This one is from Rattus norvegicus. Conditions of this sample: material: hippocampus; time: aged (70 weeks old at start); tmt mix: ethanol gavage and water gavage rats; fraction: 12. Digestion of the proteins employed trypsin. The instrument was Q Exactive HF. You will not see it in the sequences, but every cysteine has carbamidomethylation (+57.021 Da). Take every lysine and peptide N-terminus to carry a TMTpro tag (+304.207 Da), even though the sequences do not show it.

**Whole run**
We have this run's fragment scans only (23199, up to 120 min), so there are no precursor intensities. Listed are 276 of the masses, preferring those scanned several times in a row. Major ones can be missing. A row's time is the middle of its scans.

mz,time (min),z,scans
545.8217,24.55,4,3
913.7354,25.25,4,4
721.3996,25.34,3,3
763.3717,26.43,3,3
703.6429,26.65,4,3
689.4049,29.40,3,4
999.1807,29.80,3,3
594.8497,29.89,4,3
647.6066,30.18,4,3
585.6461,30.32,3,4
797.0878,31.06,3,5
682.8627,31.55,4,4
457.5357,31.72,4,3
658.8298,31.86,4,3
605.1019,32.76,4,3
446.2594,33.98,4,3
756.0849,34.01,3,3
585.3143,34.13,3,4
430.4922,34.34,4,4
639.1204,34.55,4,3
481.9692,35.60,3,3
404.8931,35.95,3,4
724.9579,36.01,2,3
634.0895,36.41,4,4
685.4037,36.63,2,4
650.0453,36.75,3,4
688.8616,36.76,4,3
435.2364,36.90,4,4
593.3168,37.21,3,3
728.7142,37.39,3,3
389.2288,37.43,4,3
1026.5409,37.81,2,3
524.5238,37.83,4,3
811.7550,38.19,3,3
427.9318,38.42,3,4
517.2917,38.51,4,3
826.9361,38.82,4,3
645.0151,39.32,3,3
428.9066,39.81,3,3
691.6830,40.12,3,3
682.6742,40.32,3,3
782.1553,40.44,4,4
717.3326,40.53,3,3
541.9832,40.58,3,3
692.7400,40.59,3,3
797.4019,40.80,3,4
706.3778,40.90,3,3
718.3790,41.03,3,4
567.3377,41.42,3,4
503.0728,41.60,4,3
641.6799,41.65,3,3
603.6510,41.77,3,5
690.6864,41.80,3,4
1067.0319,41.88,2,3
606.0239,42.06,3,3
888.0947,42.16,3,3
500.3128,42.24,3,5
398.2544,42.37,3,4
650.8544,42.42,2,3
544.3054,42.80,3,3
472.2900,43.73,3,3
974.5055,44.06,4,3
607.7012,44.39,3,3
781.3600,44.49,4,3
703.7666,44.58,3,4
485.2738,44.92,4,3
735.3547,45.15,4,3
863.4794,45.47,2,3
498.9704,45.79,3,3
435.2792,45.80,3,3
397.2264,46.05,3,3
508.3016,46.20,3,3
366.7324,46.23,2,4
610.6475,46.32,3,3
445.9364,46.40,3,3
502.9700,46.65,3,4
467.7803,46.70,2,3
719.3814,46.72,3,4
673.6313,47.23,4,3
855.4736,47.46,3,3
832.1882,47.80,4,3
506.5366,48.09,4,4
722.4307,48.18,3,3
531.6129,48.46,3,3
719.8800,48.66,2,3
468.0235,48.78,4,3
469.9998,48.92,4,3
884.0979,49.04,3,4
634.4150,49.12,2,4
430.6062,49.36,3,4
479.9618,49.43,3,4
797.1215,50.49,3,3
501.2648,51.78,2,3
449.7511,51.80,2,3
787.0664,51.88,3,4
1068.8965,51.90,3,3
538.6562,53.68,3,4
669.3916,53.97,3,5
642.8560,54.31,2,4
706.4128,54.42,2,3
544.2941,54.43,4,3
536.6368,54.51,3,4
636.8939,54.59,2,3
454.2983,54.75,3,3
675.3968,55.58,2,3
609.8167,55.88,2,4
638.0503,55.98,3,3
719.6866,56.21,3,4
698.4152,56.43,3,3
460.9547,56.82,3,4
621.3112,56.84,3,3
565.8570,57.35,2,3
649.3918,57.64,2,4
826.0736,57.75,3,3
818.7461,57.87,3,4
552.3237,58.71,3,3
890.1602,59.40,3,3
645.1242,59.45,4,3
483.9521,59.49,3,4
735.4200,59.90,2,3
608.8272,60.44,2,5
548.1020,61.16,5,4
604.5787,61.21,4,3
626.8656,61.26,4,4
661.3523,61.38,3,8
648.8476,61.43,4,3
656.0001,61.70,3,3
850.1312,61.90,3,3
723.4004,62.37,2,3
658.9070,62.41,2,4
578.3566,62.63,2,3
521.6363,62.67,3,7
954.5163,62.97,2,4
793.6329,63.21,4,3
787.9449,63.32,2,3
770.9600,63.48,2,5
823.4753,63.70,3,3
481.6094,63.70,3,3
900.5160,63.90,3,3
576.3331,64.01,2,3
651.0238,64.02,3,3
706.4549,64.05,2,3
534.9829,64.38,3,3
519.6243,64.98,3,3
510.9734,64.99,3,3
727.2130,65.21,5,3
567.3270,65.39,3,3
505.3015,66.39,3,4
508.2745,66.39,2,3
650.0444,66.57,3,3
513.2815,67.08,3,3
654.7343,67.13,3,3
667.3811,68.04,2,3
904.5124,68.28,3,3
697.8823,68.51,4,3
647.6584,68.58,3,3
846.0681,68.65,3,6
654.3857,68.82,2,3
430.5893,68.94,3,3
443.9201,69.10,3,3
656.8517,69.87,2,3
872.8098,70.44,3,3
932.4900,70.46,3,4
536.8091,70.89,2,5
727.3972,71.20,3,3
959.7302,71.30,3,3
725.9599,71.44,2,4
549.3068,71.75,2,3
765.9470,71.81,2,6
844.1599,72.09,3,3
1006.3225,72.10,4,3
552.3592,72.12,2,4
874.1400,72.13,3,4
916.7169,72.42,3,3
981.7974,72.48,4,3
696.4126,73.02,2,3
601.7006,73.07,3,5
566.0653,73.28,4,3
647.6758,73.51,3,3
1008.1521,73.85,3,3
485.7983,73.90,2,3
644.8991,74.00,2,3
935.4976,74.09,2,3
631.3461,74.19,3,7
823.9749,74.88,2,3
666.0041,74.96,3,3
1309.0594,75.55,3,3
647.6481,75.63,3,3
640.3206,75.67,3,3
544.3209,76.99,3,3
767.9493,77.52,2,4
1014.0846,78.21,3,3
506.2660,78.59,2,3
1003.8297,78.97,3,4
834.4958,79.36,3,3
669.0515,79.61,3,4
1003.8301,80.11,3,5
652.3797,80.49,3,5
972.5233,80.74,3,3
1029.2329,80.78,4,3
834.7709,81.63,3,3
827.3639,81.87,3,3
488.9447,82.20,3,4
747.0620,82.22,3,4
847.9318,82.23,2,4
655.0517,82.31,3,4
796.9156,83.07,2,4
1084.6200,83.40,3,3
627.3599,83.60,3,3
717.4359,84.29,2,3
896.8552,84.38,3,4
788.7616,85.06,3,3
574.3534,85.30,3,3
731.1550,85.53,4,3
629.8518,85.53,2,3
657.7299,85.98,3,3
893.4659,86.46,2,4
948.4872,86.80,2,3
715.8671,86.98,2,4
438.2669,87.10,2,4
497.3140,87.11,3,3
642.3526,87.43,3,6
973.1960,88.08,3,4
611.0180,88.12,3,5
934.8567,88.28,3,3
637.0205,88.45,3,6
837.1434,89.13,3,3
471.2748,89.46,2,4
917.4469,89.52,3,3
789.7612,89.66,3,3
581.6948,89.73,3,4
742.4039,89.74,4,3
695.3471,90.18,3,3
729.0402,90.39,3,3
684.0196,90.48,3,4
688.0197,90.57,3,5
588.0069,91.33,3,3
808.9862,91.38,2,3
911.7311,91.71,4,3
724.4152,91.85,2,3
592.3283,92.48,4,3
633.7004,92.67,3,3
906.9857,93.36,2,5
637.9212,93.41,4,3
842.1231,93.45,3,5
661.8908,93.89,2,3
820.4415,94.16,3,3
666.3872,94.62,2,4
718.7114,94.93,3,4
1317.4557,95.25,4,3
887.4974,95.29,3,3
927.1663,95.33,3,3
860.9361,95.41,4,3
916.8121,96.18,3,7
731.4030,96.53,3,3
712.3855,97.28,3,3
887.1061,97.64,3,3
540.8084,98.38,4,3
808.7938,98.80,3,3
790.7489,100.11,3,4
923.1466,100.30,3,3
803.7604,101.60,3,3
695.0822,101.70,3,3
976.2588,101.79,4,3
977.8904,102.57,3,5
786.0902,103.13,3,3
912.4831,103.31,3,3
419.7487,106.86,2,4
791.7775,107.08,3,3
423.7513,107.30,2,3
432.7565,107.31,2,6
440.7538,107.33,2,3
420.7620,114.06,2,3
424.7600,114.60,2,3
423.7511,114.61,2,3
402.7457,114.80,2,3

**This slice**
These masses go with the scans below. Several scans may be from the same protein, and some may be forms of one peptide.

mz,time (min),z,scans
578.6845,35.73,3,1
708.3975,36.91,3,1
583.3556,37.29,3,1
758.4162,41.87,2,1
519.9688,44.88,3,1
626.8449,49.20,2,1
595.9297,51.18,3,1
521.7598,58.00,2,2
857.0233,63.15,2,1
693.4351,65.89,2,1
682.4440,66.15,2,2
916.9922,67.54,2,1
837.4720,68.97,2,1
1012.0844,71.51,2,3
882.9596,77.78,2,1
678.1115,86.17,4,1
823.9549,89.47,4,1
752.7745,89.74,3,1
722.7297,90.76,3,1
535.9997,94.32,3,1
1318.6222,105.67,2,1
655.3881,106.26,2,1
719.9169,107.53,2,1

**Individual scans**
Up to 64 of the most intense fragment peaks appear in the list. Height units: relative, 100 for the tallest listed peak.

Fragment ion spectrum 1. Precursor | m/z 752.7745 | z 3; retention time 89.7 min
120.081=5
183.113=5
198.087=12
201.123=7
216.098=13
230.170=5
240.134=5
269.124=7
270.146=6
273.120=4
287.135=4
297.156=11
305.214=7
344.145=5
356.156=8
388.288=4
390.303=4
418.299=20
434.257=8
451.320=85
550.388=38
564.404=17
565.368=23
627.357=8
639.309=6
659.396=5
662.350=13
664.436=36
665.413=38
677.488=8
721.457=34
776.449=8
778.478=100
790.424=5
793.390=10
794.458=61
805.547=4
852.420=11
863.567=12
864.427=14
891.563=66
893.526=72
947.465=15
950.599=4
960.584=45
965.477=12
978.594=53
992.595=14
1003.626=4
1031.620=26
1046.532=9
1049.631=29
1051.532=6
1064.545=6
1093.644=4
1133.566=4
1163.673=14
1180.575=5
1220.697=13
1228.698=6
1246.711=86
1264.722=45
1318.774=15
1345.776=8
Putative peptide: IFVGGLSANTVVEDVK (near certain)
From: Musashi RNA-binding protein 2 (Msi2, A0A8I6GG20)
Peak assignments: 778.478 (b5), 1246.711 (b10-H2O), 451.320 (y1), 893.526 (y5), 891.563 (b6), 794.458 (y4), 978.594 (b7), 1264.722 (b10), 960.584 (b7-H2O), 550.388 (y2), 665.413 (y3), 664.436 (b3), 721.457 (b4), 1049.631 (b8), 1031.620 (b8-H2O), 565.368 (b2), 418.299 (b1), 992.595 (y6), 1163.673 (b9), 216.098 (internal NT), 198.087 (internal NT-H2O), 863.567 (a6), 776.449 (y4-H2O), 1345.776 (b11-H2O), 269.124 (internal ANT-H2O), 305.214 (cleaved tag), 201.123 (internal LS), 344.145 (internal VED), 120.081 (imm F), 183.113 (internal LS-H2O), 287.135 (internal ANT), 390.303 (a1), 1093.644 (y7), 950.599 (a7), 273.120 (internal SAN)

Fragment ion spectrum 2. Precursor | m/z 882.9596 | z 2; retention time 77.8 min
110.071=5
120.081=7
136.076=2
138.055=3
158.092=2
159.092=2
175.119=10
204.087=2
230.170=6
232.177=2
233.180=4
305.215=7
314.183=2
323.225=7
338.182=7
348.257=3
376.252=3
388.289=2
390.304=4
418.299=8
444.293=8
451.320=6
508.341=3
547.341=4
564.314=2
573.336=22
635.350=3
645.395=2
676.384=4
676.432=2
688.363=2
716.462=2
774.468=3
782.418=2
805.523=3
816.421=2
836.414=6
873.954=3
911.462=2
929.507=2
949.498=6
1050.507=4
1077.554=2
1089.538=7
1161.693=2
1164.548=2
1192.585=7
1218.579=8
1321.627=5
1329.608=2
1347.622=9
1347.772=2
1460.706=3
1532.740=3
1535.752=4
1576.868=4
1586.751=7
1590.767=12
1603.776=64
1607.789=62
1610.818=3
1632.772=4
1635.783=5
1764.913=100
Putative peptide: LEECIQDELGVR (near certain)
From: Regulator of microtubule dynamics protein 2 (Rmdn2, Q498D5)
Peak assignments: 1764.913 (p), 573.336 (y5), 175.119 (y1), 1347.622 (y11), 1218.579 (y10), 418.299 (b1), 444.293 (y4), 1192.585 (b7), 1089.538 (y9), 305.215 (cleaved tag), 836.414 (b4), 949.498 (b5), 1321.627 (b8), 547.341 (b2), 676.384 (b3), 390.304 (a1), 873.954 (p-H2O(2+)), 688.363 (y6), 816.421 (y7), 1077.554 (b6), 158.092 (y1-NH3), 929.507 (y8), 1329.608 (y11-H2O), 314.183 (y3-NH3)

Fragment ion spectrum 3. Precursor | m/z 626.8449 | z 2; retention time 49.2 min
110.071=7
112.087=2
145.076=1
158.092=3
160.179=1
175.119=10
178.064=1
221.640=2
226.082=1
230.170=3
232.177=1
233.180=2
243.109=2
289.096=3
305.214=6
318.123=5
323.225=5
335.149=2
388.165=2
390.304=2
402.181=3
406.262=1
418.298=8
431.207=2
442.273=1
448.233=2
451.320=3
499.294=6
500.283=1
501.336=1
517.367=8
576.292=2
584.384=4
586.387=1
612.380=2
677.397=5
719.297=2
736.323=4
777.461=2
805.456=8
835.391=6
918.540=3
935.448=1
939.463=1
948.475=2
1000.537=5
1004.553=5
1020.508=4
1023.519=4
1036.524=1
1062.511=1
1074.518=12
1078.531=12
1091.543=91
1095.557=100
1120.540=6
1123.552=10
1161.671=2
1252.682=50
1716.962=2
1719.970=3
Putative peptide: LVCQLCR (near certain)
From: Tripartite motif-containing protein 46 (Trim46, A0A0G2JXN2)
Peak assignments: 1252.682 (p), 175.119 (y1), 805.456 (b4), 418.298 (b1), 517.367 (b2), 835.391 (y6), 305.214 (cleaved tag), 677.397 (b3), 318.123 (y2-NH3), 736.323 (y5), 918.540 (b5), 158.092 (y1-NH3), 390.304 (a1), 335.149 (y2), 431.207 (y3-NH3), 576.292 (y4), 777.461 (a4), 448.233 (y3), 112.087 (imm R-NH3), 719.297 (y5-NH3)

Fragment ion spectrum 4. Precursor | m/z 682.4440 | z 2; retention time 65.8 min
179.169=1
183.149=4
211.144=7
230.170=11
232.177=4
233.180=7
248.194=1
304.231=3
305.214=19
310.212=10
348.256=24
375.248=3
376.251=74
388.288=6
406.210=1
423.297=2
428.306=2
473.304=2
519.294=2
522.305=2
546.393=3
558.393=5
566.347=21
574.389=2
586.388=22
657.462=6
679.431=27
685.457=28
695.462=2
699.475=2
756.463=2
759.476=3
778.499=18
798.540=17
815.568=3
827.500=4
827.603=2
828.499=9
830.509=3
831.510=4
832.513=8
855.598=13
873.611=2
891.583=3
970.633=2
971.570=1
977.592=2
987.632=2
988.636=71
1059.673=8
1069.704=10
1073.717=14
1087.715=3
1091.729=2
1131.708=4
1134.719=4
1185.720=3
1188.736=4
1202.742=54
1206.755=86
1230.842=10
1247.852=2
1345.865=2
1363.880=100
Putative peptide: APLVLKD (near certain)
From: Parkinson disease protein 7 homolog (Park7, O88767)
Peak assignments: 1363.880 (p), 376.251 (b1), 988.636 (y6), 685.457 (b4), 679.431 (y3), 348.256 (a1), 586.388 (b3), 566.347 (y2), 305.214 (cleaved tag), 778.499 (y4), 798.540 (b5), 855.598 (internal PLVLK), 310.212 (internal PLV), 1230.842 (b6), 211.144 (internal PL), 657.462 (a4), 558.393 (a3), 183.149 (internal PL-CO), 891.583 (y5), 546.393 (internal LK), 423.297 (internal PLVL), 473.304 (b2), 970.633 (y6-H2O)

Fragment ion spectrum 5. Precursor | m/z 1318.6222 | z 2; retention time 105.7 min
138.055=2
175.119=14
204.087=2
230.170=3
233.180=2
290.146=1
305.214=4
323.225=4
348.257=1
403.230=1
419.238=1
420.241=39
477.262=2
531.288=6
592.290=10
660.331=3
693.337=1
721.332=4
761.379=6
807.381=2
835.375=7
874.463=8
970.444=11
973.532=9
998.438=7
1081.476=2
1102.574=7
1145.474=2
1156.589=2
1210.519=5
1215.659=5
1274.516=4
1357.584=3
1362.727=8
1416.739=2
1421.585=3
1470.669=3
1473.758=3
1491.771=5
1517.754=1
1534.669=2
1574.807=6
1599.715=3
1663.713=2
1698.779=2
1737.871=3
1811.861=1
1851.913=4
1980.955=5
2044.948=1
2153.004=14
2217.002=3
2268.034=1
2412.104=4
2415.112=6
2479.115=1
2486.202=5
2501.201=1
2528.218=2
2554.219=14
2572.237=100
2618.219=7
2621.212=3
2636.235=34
Putative peptide: N[+0.9840]GDENYM[+15.9949]EFLEVLTEQLDR (near certain)
From: Solute carrier family 12 member 5 (Slc12a5, Q63633)
Peak assignments: 420.241 (b1), 2636.235 (p), 175.119 (y1), 2153.004 (y18-CH4SO), 970.444 (a6), 592.290 (b3), 973.532 (y8), 1362.727 (y11), 874.463 (y7), 998.438 (b6), 1102.574 (y9), 835.375 (b5), 1574.807 (y13-CH4SO), 531.288 (y4), 761.379 (y6), 1980.955 (y16-CH4SO), 1215.659 (y10), 1210.519 (b8-CH4SO), 1491.771 (y12), 305.214 (cleaved tag), 721.332 (b4), 1274.516 (b8), 1851.913 (y15-CH4SO), 1737.871 (y14-CH4SO), 1473.758 (y12-H2O), 2217.002 (y18), 1357.584 (b9-CH4SO), 660.331 (y5), 1421.585 (b9), 1599.715 (b11-CH4SO), 1470.669 (b10-CH4SO), 1081.476 (b7-CH4SO), 1145.474 (b7), 807.381 (a5), 1698.779 (b12-CH4SO), 1534.669 (b10), 1663.713 (b11), 477.262 (b2), 403.230 (y3), 2044.948 (y16), 693.337 (a4), 290.146 (y2), 1811.861 (b13-CH4SO)

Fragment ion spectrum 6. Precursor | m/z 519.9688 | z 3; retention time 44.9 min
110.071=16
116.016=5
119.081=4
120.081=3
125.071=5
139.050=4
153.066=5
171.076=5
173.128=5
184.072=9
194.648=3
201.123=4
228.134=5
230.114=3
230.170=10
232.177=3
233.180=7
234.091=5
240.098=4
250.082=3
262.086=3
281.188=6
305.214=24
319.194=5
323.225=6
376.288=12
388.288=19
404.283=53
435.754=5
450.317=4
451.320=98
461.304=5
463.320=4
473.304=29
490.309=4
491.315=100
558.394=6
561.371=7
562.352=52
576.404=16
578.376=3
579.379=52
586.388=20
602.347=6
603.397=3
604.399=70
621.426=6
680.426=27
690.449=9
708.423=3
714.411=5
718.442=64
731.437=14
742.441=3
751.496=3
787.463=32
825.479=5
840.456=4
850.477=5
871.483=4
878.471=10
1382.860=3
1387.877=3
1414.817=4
Putative peptide: VSLNCTQK (near certain)
From: NIF3-like protein 1 (Nif3l1, Q4V7D6)
Peak assignments: 491.315 (b2), 451.320 (y1), 604.399 (b3), 718.442 (b4), 404.283 (b1), 579.379 (y2), 562.352 (y2-NH3), 473.304 (b2-H2O), 680.426 (y3), 305.214 (cleaved tag), 586.388 (b3-H2O), 576.404 (a3), 376.288 (a1), 878.471 (b5), 690.449 (a4), 561.371 (y2-H2O), 173.128 (internal SL-CO), 850.477 (a5), 228.134 (internal LN), 234.091 (internal CT-CO), 840.456 (y4), 201.123 (internal SL), 463.320 (a2), 230.114 (internal TQ), 262.086 (internal CT)

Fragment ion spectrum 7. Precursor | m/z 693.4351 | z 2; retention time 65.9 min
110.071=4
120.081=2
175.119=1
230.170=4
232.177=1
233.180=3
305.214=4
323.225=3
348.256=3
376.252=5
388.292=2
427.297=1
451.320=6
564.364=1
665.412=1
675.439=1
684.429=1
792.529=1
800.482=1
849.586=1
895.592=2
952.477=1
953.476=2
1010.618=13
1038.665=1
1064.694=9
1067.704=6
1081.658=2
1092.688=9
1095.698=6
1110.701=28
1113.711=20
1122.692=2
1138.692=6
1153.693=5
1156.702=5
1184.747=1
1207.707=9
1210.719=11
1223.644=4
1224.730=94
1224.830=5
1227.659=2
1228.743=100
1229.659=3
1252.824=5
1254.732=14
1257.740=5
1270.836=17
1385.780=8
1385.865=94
Putative peptide: none found

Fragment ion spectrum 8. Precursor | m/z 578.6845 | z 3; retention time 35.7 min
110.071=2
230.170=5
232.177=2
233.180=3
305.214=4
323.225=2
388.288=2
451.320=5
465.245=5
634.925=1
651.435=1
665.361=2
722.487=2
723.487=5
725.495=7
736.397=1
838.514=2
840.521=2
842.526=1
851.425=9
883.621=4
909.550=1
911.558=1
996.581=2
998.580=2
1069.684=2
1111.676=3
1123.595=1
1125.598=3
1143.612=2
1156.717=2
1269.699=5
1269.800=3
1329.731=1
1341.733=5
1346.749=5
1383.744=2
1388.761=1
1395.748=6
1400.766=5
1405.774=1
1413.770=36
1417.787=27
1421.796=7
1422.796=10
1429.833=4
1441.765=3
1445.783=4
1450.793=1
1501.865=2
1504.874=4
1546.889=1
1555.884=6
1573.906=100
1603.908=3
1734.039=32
Putative peptide: CLSADKK (very likely)
From: Destrin (Dstn, Q7M0E3)
Peak assignments: 1734.039 (p), 851.425 (b5), 465.245 (b1), 451.320 (y1), 883.621 (y2), 305.214 (cleaved tag), 1269.800 (y6), 665.361 (b3), 1156.717 (y5), 1069.684 (y4), 736.397 (b4)

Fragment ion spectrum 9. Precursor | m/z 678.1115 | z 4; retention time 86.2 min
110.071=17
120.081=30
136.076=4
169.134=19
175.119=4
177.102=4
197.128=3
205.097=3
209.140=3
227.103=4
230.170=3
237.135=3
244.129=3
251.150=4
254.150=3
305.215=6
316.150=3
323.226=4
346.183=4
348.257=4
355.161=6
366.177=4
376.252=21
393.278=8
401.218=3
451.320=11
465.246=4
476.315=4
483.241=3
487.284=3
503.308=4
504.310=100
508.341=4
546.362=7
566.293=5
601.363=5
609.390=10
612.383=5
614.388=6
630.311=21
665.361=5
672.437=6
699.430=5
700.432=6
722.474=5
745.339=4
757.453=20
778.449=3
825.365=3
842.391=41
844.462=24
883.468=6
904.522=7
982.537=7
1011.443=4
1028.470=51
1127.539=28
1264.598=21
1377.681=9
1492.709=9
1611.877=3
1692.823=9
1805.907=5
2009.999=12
Putative peptide: AQPVGFLTVDLHVWPDFHGNR (near certain)
From: FGGY carbohydrate kinase domain-containing protein (Fggy, F1LSP9)
Peak assignments: 504.310 (b2), 1028.470 (y8), 842.391 (y7), 120.081 (imm F), 1127.539 (y9), 1264.598 (y10), 376.252 (b1), 630.311 (y5), 757.453 (b5), 169.134 (internal PV-CO), 110.071 (imm H), 2009.999 (y17), 1692.823 (y14), 1492.709 (y12), 1377.681 (y11), 904.522 (b6), 305.215 (cleaved tag), 672.437 (a4), 700.432 (b4), 601.363 (b3), 1805.907 (y15), 1011.443 (y8-NH3), 175.119 (y1), 476.315 (a2), 177.102 (internal GF-CO), 348.257 (a1), 465.246 (internal VDLH), 346.183 (y3), 366.177 (internal DLH), 251.150 (internal LH), 745.339 (y6), 316.150 (internal TVD), 254.150 (internal PVG), 825.365 (y7-NH3), 401.218 (internal PVGF), 483.241 (y4), 487.284 (b2-NH3), 209.140 (internal HV-CO), 205.097 (internal GF), 237.135 (internal HV), 197.128 (internal PV)

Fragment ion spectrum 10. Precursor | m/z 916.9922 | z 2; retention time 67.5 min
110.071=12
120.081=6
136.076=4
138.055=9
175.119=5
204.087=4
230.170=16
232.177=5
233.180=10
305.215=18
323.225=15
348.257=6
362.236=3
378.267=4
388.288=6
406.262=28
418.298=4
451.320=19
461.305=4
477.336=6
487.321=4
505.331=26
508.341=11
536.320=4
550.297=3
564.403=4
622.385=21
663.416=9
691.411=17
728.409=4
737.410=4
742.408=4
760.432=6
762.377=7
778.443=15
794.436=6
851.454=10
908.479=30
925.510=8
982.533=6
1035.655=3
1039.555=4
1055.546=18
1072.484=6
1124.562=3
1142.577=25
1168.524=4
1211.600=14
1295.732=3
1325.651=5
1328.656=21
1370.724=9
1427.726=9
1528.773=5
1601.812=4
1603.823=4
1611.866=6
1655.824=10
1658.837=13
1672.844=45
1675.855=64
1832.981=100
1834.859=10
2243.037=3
Putative peptide: TVWSFGGGDNGK (near certain)
From: HECT and RLD domain containing E3 ubiquitin protein ligase family member 1 (Herc1, A0A0G2JTT6)
Peak assignments: 1832.981 (p), 908.479 (y7), 406.262 (b1), 505.331 (b2), 1142.577 (y9), 1328.656 (y10), 622.385 (y3), 451.320 (y1), 1055.546 (y8), 305.215 (cleaved tag), 691.411 (b3), 778.443 (b4), 1211.600 (b9), 508.341 (y2), 851.454 (y6), 1427.726 (y11), 663.416 (a3), 925.510 (b5), 982.533 (b6), 477.336 (a2), 794.436 (y5), 760.432 (b4-H2O), 120.081 (imm F), 1325.651 (b10), 378.267 (a1), 1039.555 (b7), 487.321 (b2-H2O), 737.410 (y4), 1124.562 (y9-H2O)

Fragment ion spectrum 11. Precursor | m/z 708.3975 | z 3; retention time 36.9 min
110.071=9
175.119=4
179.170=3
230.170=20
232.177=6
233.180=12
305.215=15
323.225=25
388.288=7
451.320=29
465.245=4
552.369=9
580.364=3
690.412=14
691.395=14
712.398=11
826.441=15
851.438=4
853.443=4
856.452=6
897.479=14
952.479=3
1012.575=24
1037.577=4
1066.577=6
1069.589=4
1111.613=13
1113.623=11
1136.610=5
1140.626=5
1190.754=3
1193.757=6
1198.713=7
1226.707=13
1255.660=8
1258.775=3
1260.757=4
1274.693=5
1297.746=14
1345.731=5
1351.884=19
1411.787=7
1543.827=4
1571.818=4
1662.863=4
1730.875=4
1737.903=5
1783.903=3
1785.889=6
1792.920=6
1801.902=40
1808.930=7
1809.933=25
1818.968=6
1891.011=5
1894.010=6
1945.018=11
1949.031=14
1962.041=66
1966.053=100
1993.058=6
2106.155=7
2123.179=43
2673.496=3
Putative peptide: CKDTLANCTK (near certain)
From: Rho guanine nucleotide exchange factor 2 (Arhgef2, Q5FVC2)
Peak assignments: 2123.179 (p), 451.320 (y1), 1012.575 (b3), 826.441 (y4), 305.215 (cleaved tag), 897.479 (y5), 1297.746 (b6), 1226.707 (b5), 1111.613 (y7), 712.398 (y3), 1113.623 (b4), 552.369 (y2), 1198.713 (a5), 1411.787 (b7), 1571.818 (b8), 1543.827 (a8), 465.245 (b1)

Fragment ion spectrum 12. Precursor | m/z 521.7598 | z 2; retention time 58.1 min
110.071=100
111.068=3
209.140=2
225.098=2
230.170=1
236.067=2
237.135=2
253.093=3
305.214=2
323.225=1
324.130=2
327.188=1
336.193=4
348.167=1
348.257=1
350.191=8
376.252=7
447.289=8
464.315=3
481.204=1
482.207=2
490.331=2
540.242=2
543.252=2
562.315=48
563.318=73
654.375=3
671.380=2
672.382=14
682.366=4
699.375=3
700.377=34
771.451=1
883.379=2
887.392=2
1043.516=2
Putative peptide: unidentified

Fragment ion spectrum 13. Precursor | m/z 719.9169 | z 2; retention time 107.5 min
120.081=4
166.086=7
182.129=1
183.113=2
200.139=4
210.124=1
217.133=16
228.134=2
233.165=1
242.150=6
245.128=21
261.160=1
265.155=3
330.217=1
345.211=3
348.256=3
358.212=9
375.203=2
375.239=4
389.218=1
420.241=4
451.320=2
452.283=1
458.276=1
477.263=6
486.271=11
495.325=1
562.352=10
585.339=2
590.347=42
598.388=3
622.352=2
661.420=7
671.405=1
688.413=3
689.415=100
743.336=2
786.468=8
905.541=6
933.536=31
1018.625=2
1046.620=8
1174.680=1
Putative peptide: DGIVPFLQVF (near certain)
From: Solute carrier family 12 member 5 (Slc12a5, Q63633)
Peak assignments: 689.415 (b4), 590.347 (b3), 933.536 (b6), 245.128 (internal PF), 217.133 (internal PF-CO), 486.271 (internal PFLQ), 562.352 (a3), 358.212 (internal PFL), 786.468 (b5), 1046.620 (b7), 661.420 (a4), 166.086 (y1), 242.150 (internal LQ), 477.263 (b2), 905.541 (a6), 420.241 (b1), 120.081 (imm F), 200.139 (internal QV-CO), 265.155 (y2), 375.203 (y3-H2O), 1018.625 (a7), 585.339 (internal PFLQV), 228.134 (internal QV), 671.405 (b4-H2O), 1174.680 (b8), 233.165 (internal FL-CO), 261.160 (internal FL), 389.218 (internal FLQ)

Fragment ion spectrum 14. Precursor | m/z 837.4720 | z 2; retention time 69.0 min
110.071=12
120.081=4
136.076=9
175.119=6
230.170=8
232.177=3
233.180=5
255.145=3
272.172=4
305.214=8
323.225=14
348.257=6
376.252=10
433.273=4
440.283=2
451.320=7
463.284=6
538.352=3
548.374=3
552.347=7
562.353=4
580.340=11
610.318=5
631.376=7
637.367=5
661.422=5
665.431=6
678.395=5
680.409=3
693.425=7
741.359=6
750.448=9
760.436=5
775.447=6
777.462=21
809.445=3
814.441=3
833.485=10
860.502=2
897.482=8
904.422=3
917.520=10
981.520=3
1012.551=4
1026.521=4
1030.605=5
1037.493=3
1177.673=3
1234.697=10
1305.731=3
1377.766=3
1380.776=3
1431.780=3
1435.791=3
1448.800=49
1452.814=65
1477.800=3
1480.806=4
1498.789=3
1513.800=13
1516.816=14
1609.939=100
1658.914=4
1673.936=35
Putative peptide: AGFIGM[+15.9949]PPPTLPR (near certain)
From: Rho guanine nucleotide exchange factor 2 (Arhgef2, Q5FVC2)
Peak assignments: 1673.936 (p), 777.462 (y7), 580.340 (b3), 917.520 (y9-CH4SO), 833.485 (b6-CH4SO), 1234.697 (y12-CH4SO), 376.252 (b1), 750.448 (b5), 897.482 (b6), 305.214 (cleaved tag), 552.347 (a3), 693.425 (b4), 175.119 (y1), 348.257 (a1), 665.431 (a4), 1030.605 (y10-CH4SO), 760.436 (y7-NH3), 120.081 (imm F), 433.273 (b2), 272.172 (y2), 255.145 (y2-NH3), 1177.673 (y11-CH4SO), 981.520 (y9), 680.409 (y6), 860.502 (y8-CH4SO)

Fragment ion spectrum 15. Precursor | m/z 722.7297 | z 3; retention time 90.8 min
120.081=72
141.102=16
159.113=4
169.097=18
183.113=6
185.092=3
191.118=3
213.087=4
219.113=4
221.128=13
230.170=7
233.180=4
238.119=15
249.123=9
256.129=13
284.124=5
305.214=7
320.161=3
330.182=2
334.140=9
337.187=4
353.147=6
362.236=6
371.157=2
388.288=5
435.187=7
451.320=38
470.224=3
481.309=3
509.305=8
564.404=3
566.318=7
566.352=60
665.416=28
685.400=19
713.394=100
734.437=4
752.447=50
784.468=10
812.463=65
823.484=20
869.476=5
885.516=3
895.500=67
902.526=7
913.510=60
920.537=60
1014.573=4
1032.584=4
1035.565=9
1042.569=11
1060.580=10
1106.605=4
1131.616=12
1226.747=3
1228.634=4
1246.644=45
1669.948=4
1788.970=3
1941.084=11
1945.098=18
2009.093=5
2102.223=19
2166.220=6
Putative peptide: GFGFVTFADPASVDK (near certain)
From: Musashi RNA-binding protein 2 (Msi2, A0A8I6GG20)
Peak assignments: 713.394 (b4), 120.081 (imm F), 895.500 (b6-H2O), 812.463 (b5), 566.352 (y2), 920.537 (y6), 913.510 (b6), 752.447 (y4), 1246.644 (b9), 451.320 (y1), 665.416 (y3), 823.484 (y5), 685.400 (a4), 169.097 (internal PA), 141.102 (internal PA-CO), 238.119 (internal PAS-H2O), 221.128 (internal TF-CO), 256.129 (internal PAS), 1131.616 (b8), 1042.569 (b7-H2O), 784.468 (a5), 1060.580 (b7), 1035.565 (y7), 249.123 (internal TF), 334.140 (internal FAD), 509.305 (b2), 902.526 (y6-H2O), 305.214 (cleaved tag), 435.187 (internal TFAD), 362.236 (b1), 284.124 (internal ADP), 1228.634 (b9-H2O), 1032.584 (a7), 1106.605 (y8), 213.087 (internal DP), 219.113 (internal FA), 734.437 (y4-H2O), 885.516 (a6), 185.092 (internal DP-CO), 470.224 (internal PASVD), 191.118 (internal FA-CO), 481.309 (a2), 320.161 (internal TFA), 371.157 (internal DPAS)

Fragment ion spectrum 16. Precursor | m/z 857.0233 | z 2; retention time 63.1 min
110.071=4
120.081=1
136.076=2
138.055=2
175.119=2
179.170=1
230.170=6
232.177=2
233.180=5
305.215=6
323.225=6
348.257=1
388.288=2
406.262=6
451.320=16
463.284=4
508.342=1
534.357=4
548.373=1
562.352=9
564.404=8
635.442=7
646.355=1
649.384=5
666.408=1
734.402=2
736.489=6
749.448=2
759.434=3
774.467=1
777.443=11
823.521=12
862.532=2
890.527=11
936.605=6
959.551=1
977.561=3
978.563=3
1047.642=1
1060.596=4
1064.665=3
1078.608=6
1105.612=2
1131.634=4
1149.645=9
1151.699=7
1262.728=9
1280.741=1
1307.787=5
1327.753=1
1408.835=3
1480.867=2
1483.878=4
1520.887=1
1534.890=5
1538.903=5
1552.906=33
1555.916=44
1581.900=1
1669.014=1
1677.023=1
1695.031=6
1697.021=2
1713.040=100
Putative peptide: TGVSQLSTALK (near certain)
From: HECT and RLD domain containing E3 ubiquitin protein ligase family member 1 (Herc1, A0A0G2JTT6)
Peak assignments: 1713.040 (p), 451.320 (y1), 823.521 (y5), 777.443 (b5), 890.527 (b6), 1149.645 (b9), 562.352 (b3), 1262.728 (b10), 564.404 (y2), 1151.699 (y8), 635.442 (y3), 406.262 (b1), 936.605 (y6), 305.215 (cleaved tag), 736.489 (y4), 1078.608 (b8), 649.384 (b4), 1307.787 (y10), 463.284 (b2), 1060.596 (b8-H2O), 534.357 (a3), 1131.634 (b9-H2O), 978.563 (b7 iso1), 977.561 (b7), 759.434 (b5-H2O), 1064.665 (y7), 749.448 (a5), 862.532 (a6), 959.551 (b7-H2O), 1047.642 (y7-NH3)

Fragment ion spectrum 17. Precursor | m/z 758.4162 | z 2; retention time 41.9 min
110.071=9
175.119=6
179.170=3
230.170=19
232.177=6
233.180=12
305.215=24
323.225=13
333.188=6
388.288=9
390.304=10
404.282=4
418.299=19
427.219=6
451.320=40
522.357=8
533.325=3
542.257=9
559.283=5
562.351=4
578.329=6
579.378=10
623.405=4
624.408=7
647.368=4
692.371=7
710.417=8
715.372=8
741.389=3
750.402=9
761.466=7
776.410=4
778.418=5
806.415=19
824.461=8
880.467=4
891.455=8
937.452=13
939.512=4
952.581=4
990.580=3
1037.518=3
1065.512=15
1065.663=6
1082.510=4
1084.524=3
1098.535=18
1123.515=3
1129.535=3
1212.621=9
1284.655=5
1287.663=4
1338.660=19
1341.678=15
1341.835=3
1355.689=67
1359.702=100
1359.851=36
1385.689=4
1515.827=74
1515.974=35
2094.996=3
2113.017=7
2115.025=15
Putative peptide: LCNNMQK (near certain)
From: Spliceosome associated factor 3, U4/U6 recycling protein (Sart3, D3ZAS8)
Peak assignments: 1515.827 (p), 451.320 (y1), 305.215 (cleaved tag), 418.299 (b1), 806.415 (b4), 1098.535 (y6), 1065.512 (b6), 937.452 (b5), 579.378 (y2), 390.304 (a1), 710.417 (y3), 824.461 (y4), 692.371 (b3), 578.329 (b2), 778.418 (a4), 562.351 (y2-NH3), 1037.518 (a6)

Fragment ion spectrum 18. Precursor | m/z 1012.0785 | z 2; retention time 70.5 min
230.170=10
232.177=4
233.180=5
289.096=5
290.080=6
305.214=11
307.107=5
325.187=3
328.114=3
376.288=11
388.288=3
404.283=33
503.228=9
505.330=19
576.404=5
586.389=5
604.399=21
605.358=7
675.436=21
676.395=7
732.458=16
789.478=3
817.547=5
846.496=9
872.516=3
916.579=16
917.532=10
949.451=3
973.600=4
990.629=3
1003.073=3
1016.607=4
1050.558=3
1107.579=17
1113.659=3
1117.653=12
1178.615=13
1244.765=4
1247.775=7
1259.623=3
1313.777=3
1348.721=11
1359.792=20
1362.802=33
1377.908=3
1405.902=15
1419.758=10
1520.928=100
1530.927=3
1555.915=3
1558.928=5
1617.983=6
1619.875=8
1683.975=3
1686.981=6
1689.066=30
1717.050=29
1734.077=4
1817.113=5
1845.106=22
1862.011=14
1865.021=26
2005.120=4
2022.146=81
Putative peptide: VTVAGLAGKDPVQC (near certain)
From: Parkinson disease protein 7 homolog (Park7, O88767)
Peak assignments: 1520.928 (b10), 404.283 (b1), 1689.066 (a12), 1717.050 (b12), 1845.106 (b13), 675.436 (b4), 604.399 (b3), 505.330 (b2), 1107.579 (y7), 732.458 (b5), 916.579 (b7), 1405.902 (b9), 1178.615 (y8), 1348.721 (y10), 376.288 (a1), 305.214 (cleaved tag), 1419.758 (y11), 503.228 (y4), 1619.875 (y13), 676.395 (internal AGKD), 605.358 (internal GKD), 1617.983 (b11), 290.080 (y2-NH3), 576.404 (a3), 586.389 (b3-H2O), 307.107 (y2), 1817.113 (a13), 289.096 (y2-H2O), 973.600 (b8), 1003.073 (p-H2O(2+)), 1377.908 (a9), 1050.558 (y6), 325.187 (internal PVQ)

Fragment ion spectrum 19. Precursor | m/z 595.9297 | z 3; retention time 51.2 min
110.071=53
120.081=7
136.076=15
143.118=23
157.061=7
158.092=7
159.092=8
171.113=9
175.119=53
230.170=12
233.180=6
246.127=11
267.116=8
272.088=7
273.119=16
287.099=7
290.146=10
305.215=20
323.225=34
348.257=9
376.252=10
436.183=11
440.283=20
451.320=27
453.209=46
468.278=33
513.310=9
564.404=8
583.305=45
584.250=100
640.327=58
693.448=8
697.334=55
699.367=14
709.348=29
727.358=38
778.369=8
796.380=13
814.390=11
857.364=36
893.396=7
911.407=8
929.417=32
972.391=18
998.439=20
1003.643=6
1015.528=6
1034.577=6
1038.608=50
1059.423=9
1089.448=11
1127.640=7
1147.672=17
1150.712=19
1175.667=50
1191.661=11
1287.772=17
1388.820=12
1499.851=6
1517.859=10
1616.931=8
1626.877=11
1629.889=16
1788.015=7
Putative peptide: YDGSSDCLMYDR (near certain)
From: Claudin-12 (Cldn12, D4A8Y0)
Peak assignments: 584.250 (y4), 640.327 (b3), 697.334 (y5), 175.119 (y1), 453.209 (y3), 583.305 (b2), 727.358 (b4), 857.364 (y6), 468.278 (b1), 929.417 (b6), 709.348 (b4-H2O), 440.283 (a1), 305.215 (cleaved tag), 972.391 (y7), 273.119 (y2-NH3), 136.076 (imm Y), 699.367 (a4), 796.380 (b5-H2O), 814.390 (b5), 436.183 (y3-NH3), 1089.448 (b7), 290.146 (y2), 1059.423 (y8), 911.407 (b6-H2O), 893.396 (p(2+)), 158.092 (y1-NH3)

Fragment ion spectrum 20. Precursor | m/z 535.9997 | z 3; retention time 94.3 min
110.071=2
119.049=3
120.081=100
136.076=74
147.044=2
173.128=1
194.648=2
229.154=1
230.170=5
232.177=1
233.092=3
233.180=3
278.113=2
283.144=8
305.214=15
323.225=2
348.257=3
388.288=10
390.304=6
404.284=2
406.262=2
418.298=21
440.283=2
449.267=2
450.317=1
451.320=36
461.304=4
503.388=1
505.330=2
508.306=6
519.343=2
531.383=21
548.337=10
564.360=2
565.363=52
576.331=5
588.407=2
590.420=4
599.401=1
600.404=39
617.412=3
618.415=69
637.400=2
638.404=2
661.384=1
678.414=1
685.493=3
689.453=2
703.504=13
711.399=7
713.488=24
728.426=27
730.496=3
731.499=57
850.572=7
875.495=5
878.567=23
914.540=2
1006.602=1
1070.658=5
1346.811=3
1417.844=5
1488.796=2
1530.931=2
Putative peptide: LLSLFYNK (very likely)
Peak assignments: 120.081 (imm F), 136.076 (imm Y), 618.415 (b3), 731.499 (b4), 565.363 (y2), 600.404 (b3-H2O), 451.320 (y1), 728.426 (y3), 713.488 (b4-H2O), 878.567 (b5), 418.298 (b1), 531.383 (b2), 305.214 (cleaved tag), 703.504 (a4), 548.337 (y2-NH3), 850.572 (a5), 711.399 (y3-NH3), 390.304 (a1), 875.495 (y4), 590.420 (a3), 278.113 (internal YN), 503.388 (a2)

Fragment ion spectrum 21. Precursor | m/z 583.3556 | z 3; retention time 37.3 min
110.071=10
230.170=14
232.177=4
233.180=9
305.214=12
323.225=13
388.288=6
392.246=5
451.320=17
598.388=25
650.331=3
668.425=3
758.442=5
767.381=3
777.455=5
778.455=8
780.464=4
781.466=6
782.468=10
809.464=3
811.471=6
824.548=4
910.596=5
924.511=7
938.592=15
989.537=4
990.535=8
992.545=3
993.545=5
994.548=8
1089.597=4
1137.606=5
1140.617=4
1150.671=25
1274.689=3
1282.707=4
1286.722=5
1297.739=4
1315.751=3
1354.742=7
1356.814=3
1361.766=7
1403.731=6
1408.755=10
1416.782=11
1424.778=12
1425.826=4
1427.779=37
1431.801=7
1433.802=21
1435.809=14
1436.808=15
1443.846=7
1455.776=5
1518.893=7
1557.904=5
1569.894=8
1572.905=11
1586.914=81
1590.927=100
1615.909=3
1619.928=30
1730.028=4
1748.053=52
Putative peptide: SKNPDFK (very likely)
From: Spliceosome associated factor 3, U4/U6 recycling protein (Sart3, D3ZAS8)
Peak assignments: 1748.053 (p), 598.388 (y2), 1150.671 (b5), 451.320 (y1), 938.592 (b3), 305.214 (cleaved tag), 924.511 (y5), 910.596 (a3), 392.246 (b1), 1297.739 (b6), 824.548 (b2), 1356.814 (y6)

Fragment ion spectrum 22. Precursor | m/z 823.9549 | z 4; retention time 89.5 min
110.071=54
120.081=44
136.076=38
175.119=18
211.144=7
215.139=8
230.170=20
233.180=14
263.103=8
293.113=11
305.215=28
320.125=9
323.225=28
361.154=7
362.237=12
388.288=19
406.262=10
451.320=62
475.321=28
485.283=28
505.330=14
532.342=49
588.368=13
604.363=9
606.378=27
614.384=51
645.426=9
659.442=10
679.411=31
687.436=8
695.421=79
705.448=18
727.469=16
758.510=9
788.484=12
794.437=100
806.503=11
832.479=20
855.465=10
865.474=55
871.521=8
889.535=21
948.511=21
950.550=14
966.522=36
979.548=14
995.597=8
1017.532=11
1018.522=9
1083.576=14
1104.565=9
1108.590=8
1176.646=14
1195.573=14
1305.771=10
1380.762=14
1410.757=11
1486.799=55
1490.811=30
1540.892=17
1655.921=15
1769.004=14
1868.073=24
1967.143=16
Putative peptide: GLGFDATCSLVVLDKEFHPLPVNR (near certain)
From: FGGY carbohydrate kinase domain-containing protein (Fggy, F1LSP9)
Peak assignments: 794.437 (b5), 695.421 (y6), 865.474 (b6), 110.071 (imm H), 532.342 (b3), 120.081 (imm F), 966.522 (b7), 679.411 (b4), 475.321 (b2), 485.283 (y4), 305.215 (cleaved tag), 1868.073 (y13), 948.511 (b7-H2O), 832.479 (y7), 175.119 (y1), 1540.892 (y10), 1967.143 (y14), 1655.921 (y11), 979.548 (y8), 1769.004 (y12), 1195.573 (b9-H2O), 362.237 (b1), 320.125 (internal GFD), 263.103 (internal FD), 1108.590 (y9), 211.144 (internal PL), 361.154 (internal CSL)

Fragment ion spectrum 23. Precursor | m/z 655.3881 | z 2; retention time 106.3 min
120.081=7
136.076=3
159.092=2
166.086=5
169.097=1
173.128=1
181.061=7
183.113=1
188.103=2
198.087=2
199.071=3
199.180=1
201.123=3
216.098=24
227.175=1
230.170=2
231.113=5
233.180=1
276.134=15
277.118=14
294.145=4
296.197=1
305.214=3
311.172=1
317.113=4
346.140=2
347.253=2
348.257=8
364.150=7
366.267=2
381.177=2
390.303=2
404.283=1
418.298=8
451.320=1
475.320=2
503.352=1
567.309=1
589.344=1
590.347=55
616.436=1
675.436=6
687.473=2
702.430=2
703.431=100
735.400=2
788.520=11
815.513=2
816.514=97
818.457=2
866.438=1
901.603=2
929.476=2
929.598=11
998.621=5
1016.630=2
Putative peptide: LGDLLISQF (near certain)
From: Rho guanine nucleotide exchange factor 2 (Arhgef2, Q5FVC2)
Peak assignments: 703.431 (b4), 816.514 (b5), 590.347 (b3), 216.098 (internal SQ), 276.134 (y2-H2O), 277.118 (y2-NH3), 929.598 (b6), 788.520 (a5), 418.298 (b1), 120.081 (imm F), 364.150 (y3-NH3), 675.436 (a4), 166.086 (y1), 998.621 (b7-H2O), 294.145 (y2), 201.123 (internal IS), 305.214 (cleaved tag), 381.177 (y3), 1016.630 (b7), 390.303 (a1), 475.320 (b2), 901.603 (a6), 188.103 (internal SQ-CO), 198.087 (internal SQ-H2O), 173.128 (internal IS-CO), 183.113 (internal IS-H2O), 199.180 (internal LL-CO), 227.175 (internal LL)

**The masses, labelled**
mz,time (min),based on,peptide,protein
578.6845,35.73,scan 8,CLSADKK,Dstn
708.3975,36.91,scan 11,CKDTLANCTK,Arhgef2
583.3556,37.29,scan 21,SKNPDFK,Sart3
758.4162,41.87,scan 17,LCNNMQK,Sart3
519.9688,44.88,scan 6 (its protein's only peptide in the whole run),VSLNCTQK,Nif3l1 (rests on one peptide)
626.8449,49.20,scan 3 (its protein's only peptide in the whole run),LVCQLCR,Trim46 (rests on one peptide)
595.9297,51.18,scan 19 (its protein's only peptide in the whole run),YDGSSDCLMYDR,Cldn12 (rests on one peptide)
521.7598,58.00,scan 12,unknown,-
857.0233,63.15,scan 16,TGVSQLSTALK,Herc1
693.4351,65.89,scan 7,unknown,-
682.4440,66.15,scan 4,APLVLKD,Park7
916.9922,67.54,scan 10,TVWSFGGGDNGK,Herc1
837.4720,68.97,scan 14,AGFIGM[+15.9949]PPPTLPR,Arhgef2
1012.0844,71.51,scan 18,VTVAGLAGKDPVQC,Park7
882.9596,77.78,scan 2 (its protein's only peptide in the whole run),LEECIQDELGVR,Rmdn2 (rests on one peptide)
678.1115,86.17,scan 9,AQPVGFLTVDLHVWPDFHGNR,Fggy
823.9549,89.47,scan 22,GLGFDATCSLVVLDKEFHPLPVNR,Fggy
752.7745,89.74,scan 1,IFVGGLSANTVVEDVK,Msi2
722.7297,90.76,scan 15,GFGFVTFADPASVDK,Msi2
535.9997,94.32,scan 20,LLSLFYNK,-
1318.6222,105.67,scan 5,N[+0.9840]GDENYM[+15.9949]EFLEVLTEQLDR,Slc12a5
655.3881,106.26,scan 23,LGDLLISQF,Arhgef2
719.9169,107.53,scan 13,DGIVPFLQVF,Slc12a5

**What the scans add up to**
- Scans 1 and 15: 2 peptides of Musashi RNA-binding protein 2 (Msi2, A0A8I6GG20). These scans cover residues 63-77 and 112-127 of its 354 residues.
- Scans 4 and 18: 2 peptides of Parkinson disease protein 7 homolog (Park7, O88767). These scans cover residues 33-46 and 183-189 of its 189 residues.
- Scans 5 and 13: 2 peptides of Solute carrier family 12 member 5 (Slc12a5, Q63633). These scans cover residues 539-548 and 1105-1123 of its 1139 residues.
- Scans 9 and 22: 2 peptides of FGGY carbohydrate kinase domain-containing protein (Fggy, F1LSP9). These scans cover residues 111-134 and 407-427 of its 582 residues.
- Scans 10 and 16: 2 peptides of HECT and RLD domain containing E3 ubiquitin protein ligase family member 1 (Herc1, A0A0G2JTT6). These scans cover residues 582-593 and 1802-1812 of its 4869 residues.
- Scans 11, 14 and 23: 3 peptides of Rho guanine nucleotide exchange factor 2 (Arhgef2, Q5FVC2). These scans cover residues 79-88, 319-327 and 627-639 of its 985 residues.
- Scans 17 and 21: 2 peptides of Spliceosome associated factor 3, U4/U6 recycling protein (Sart3, D3ZAS8). These scans cover residues 502-508 and 800-806 of its 978 residues.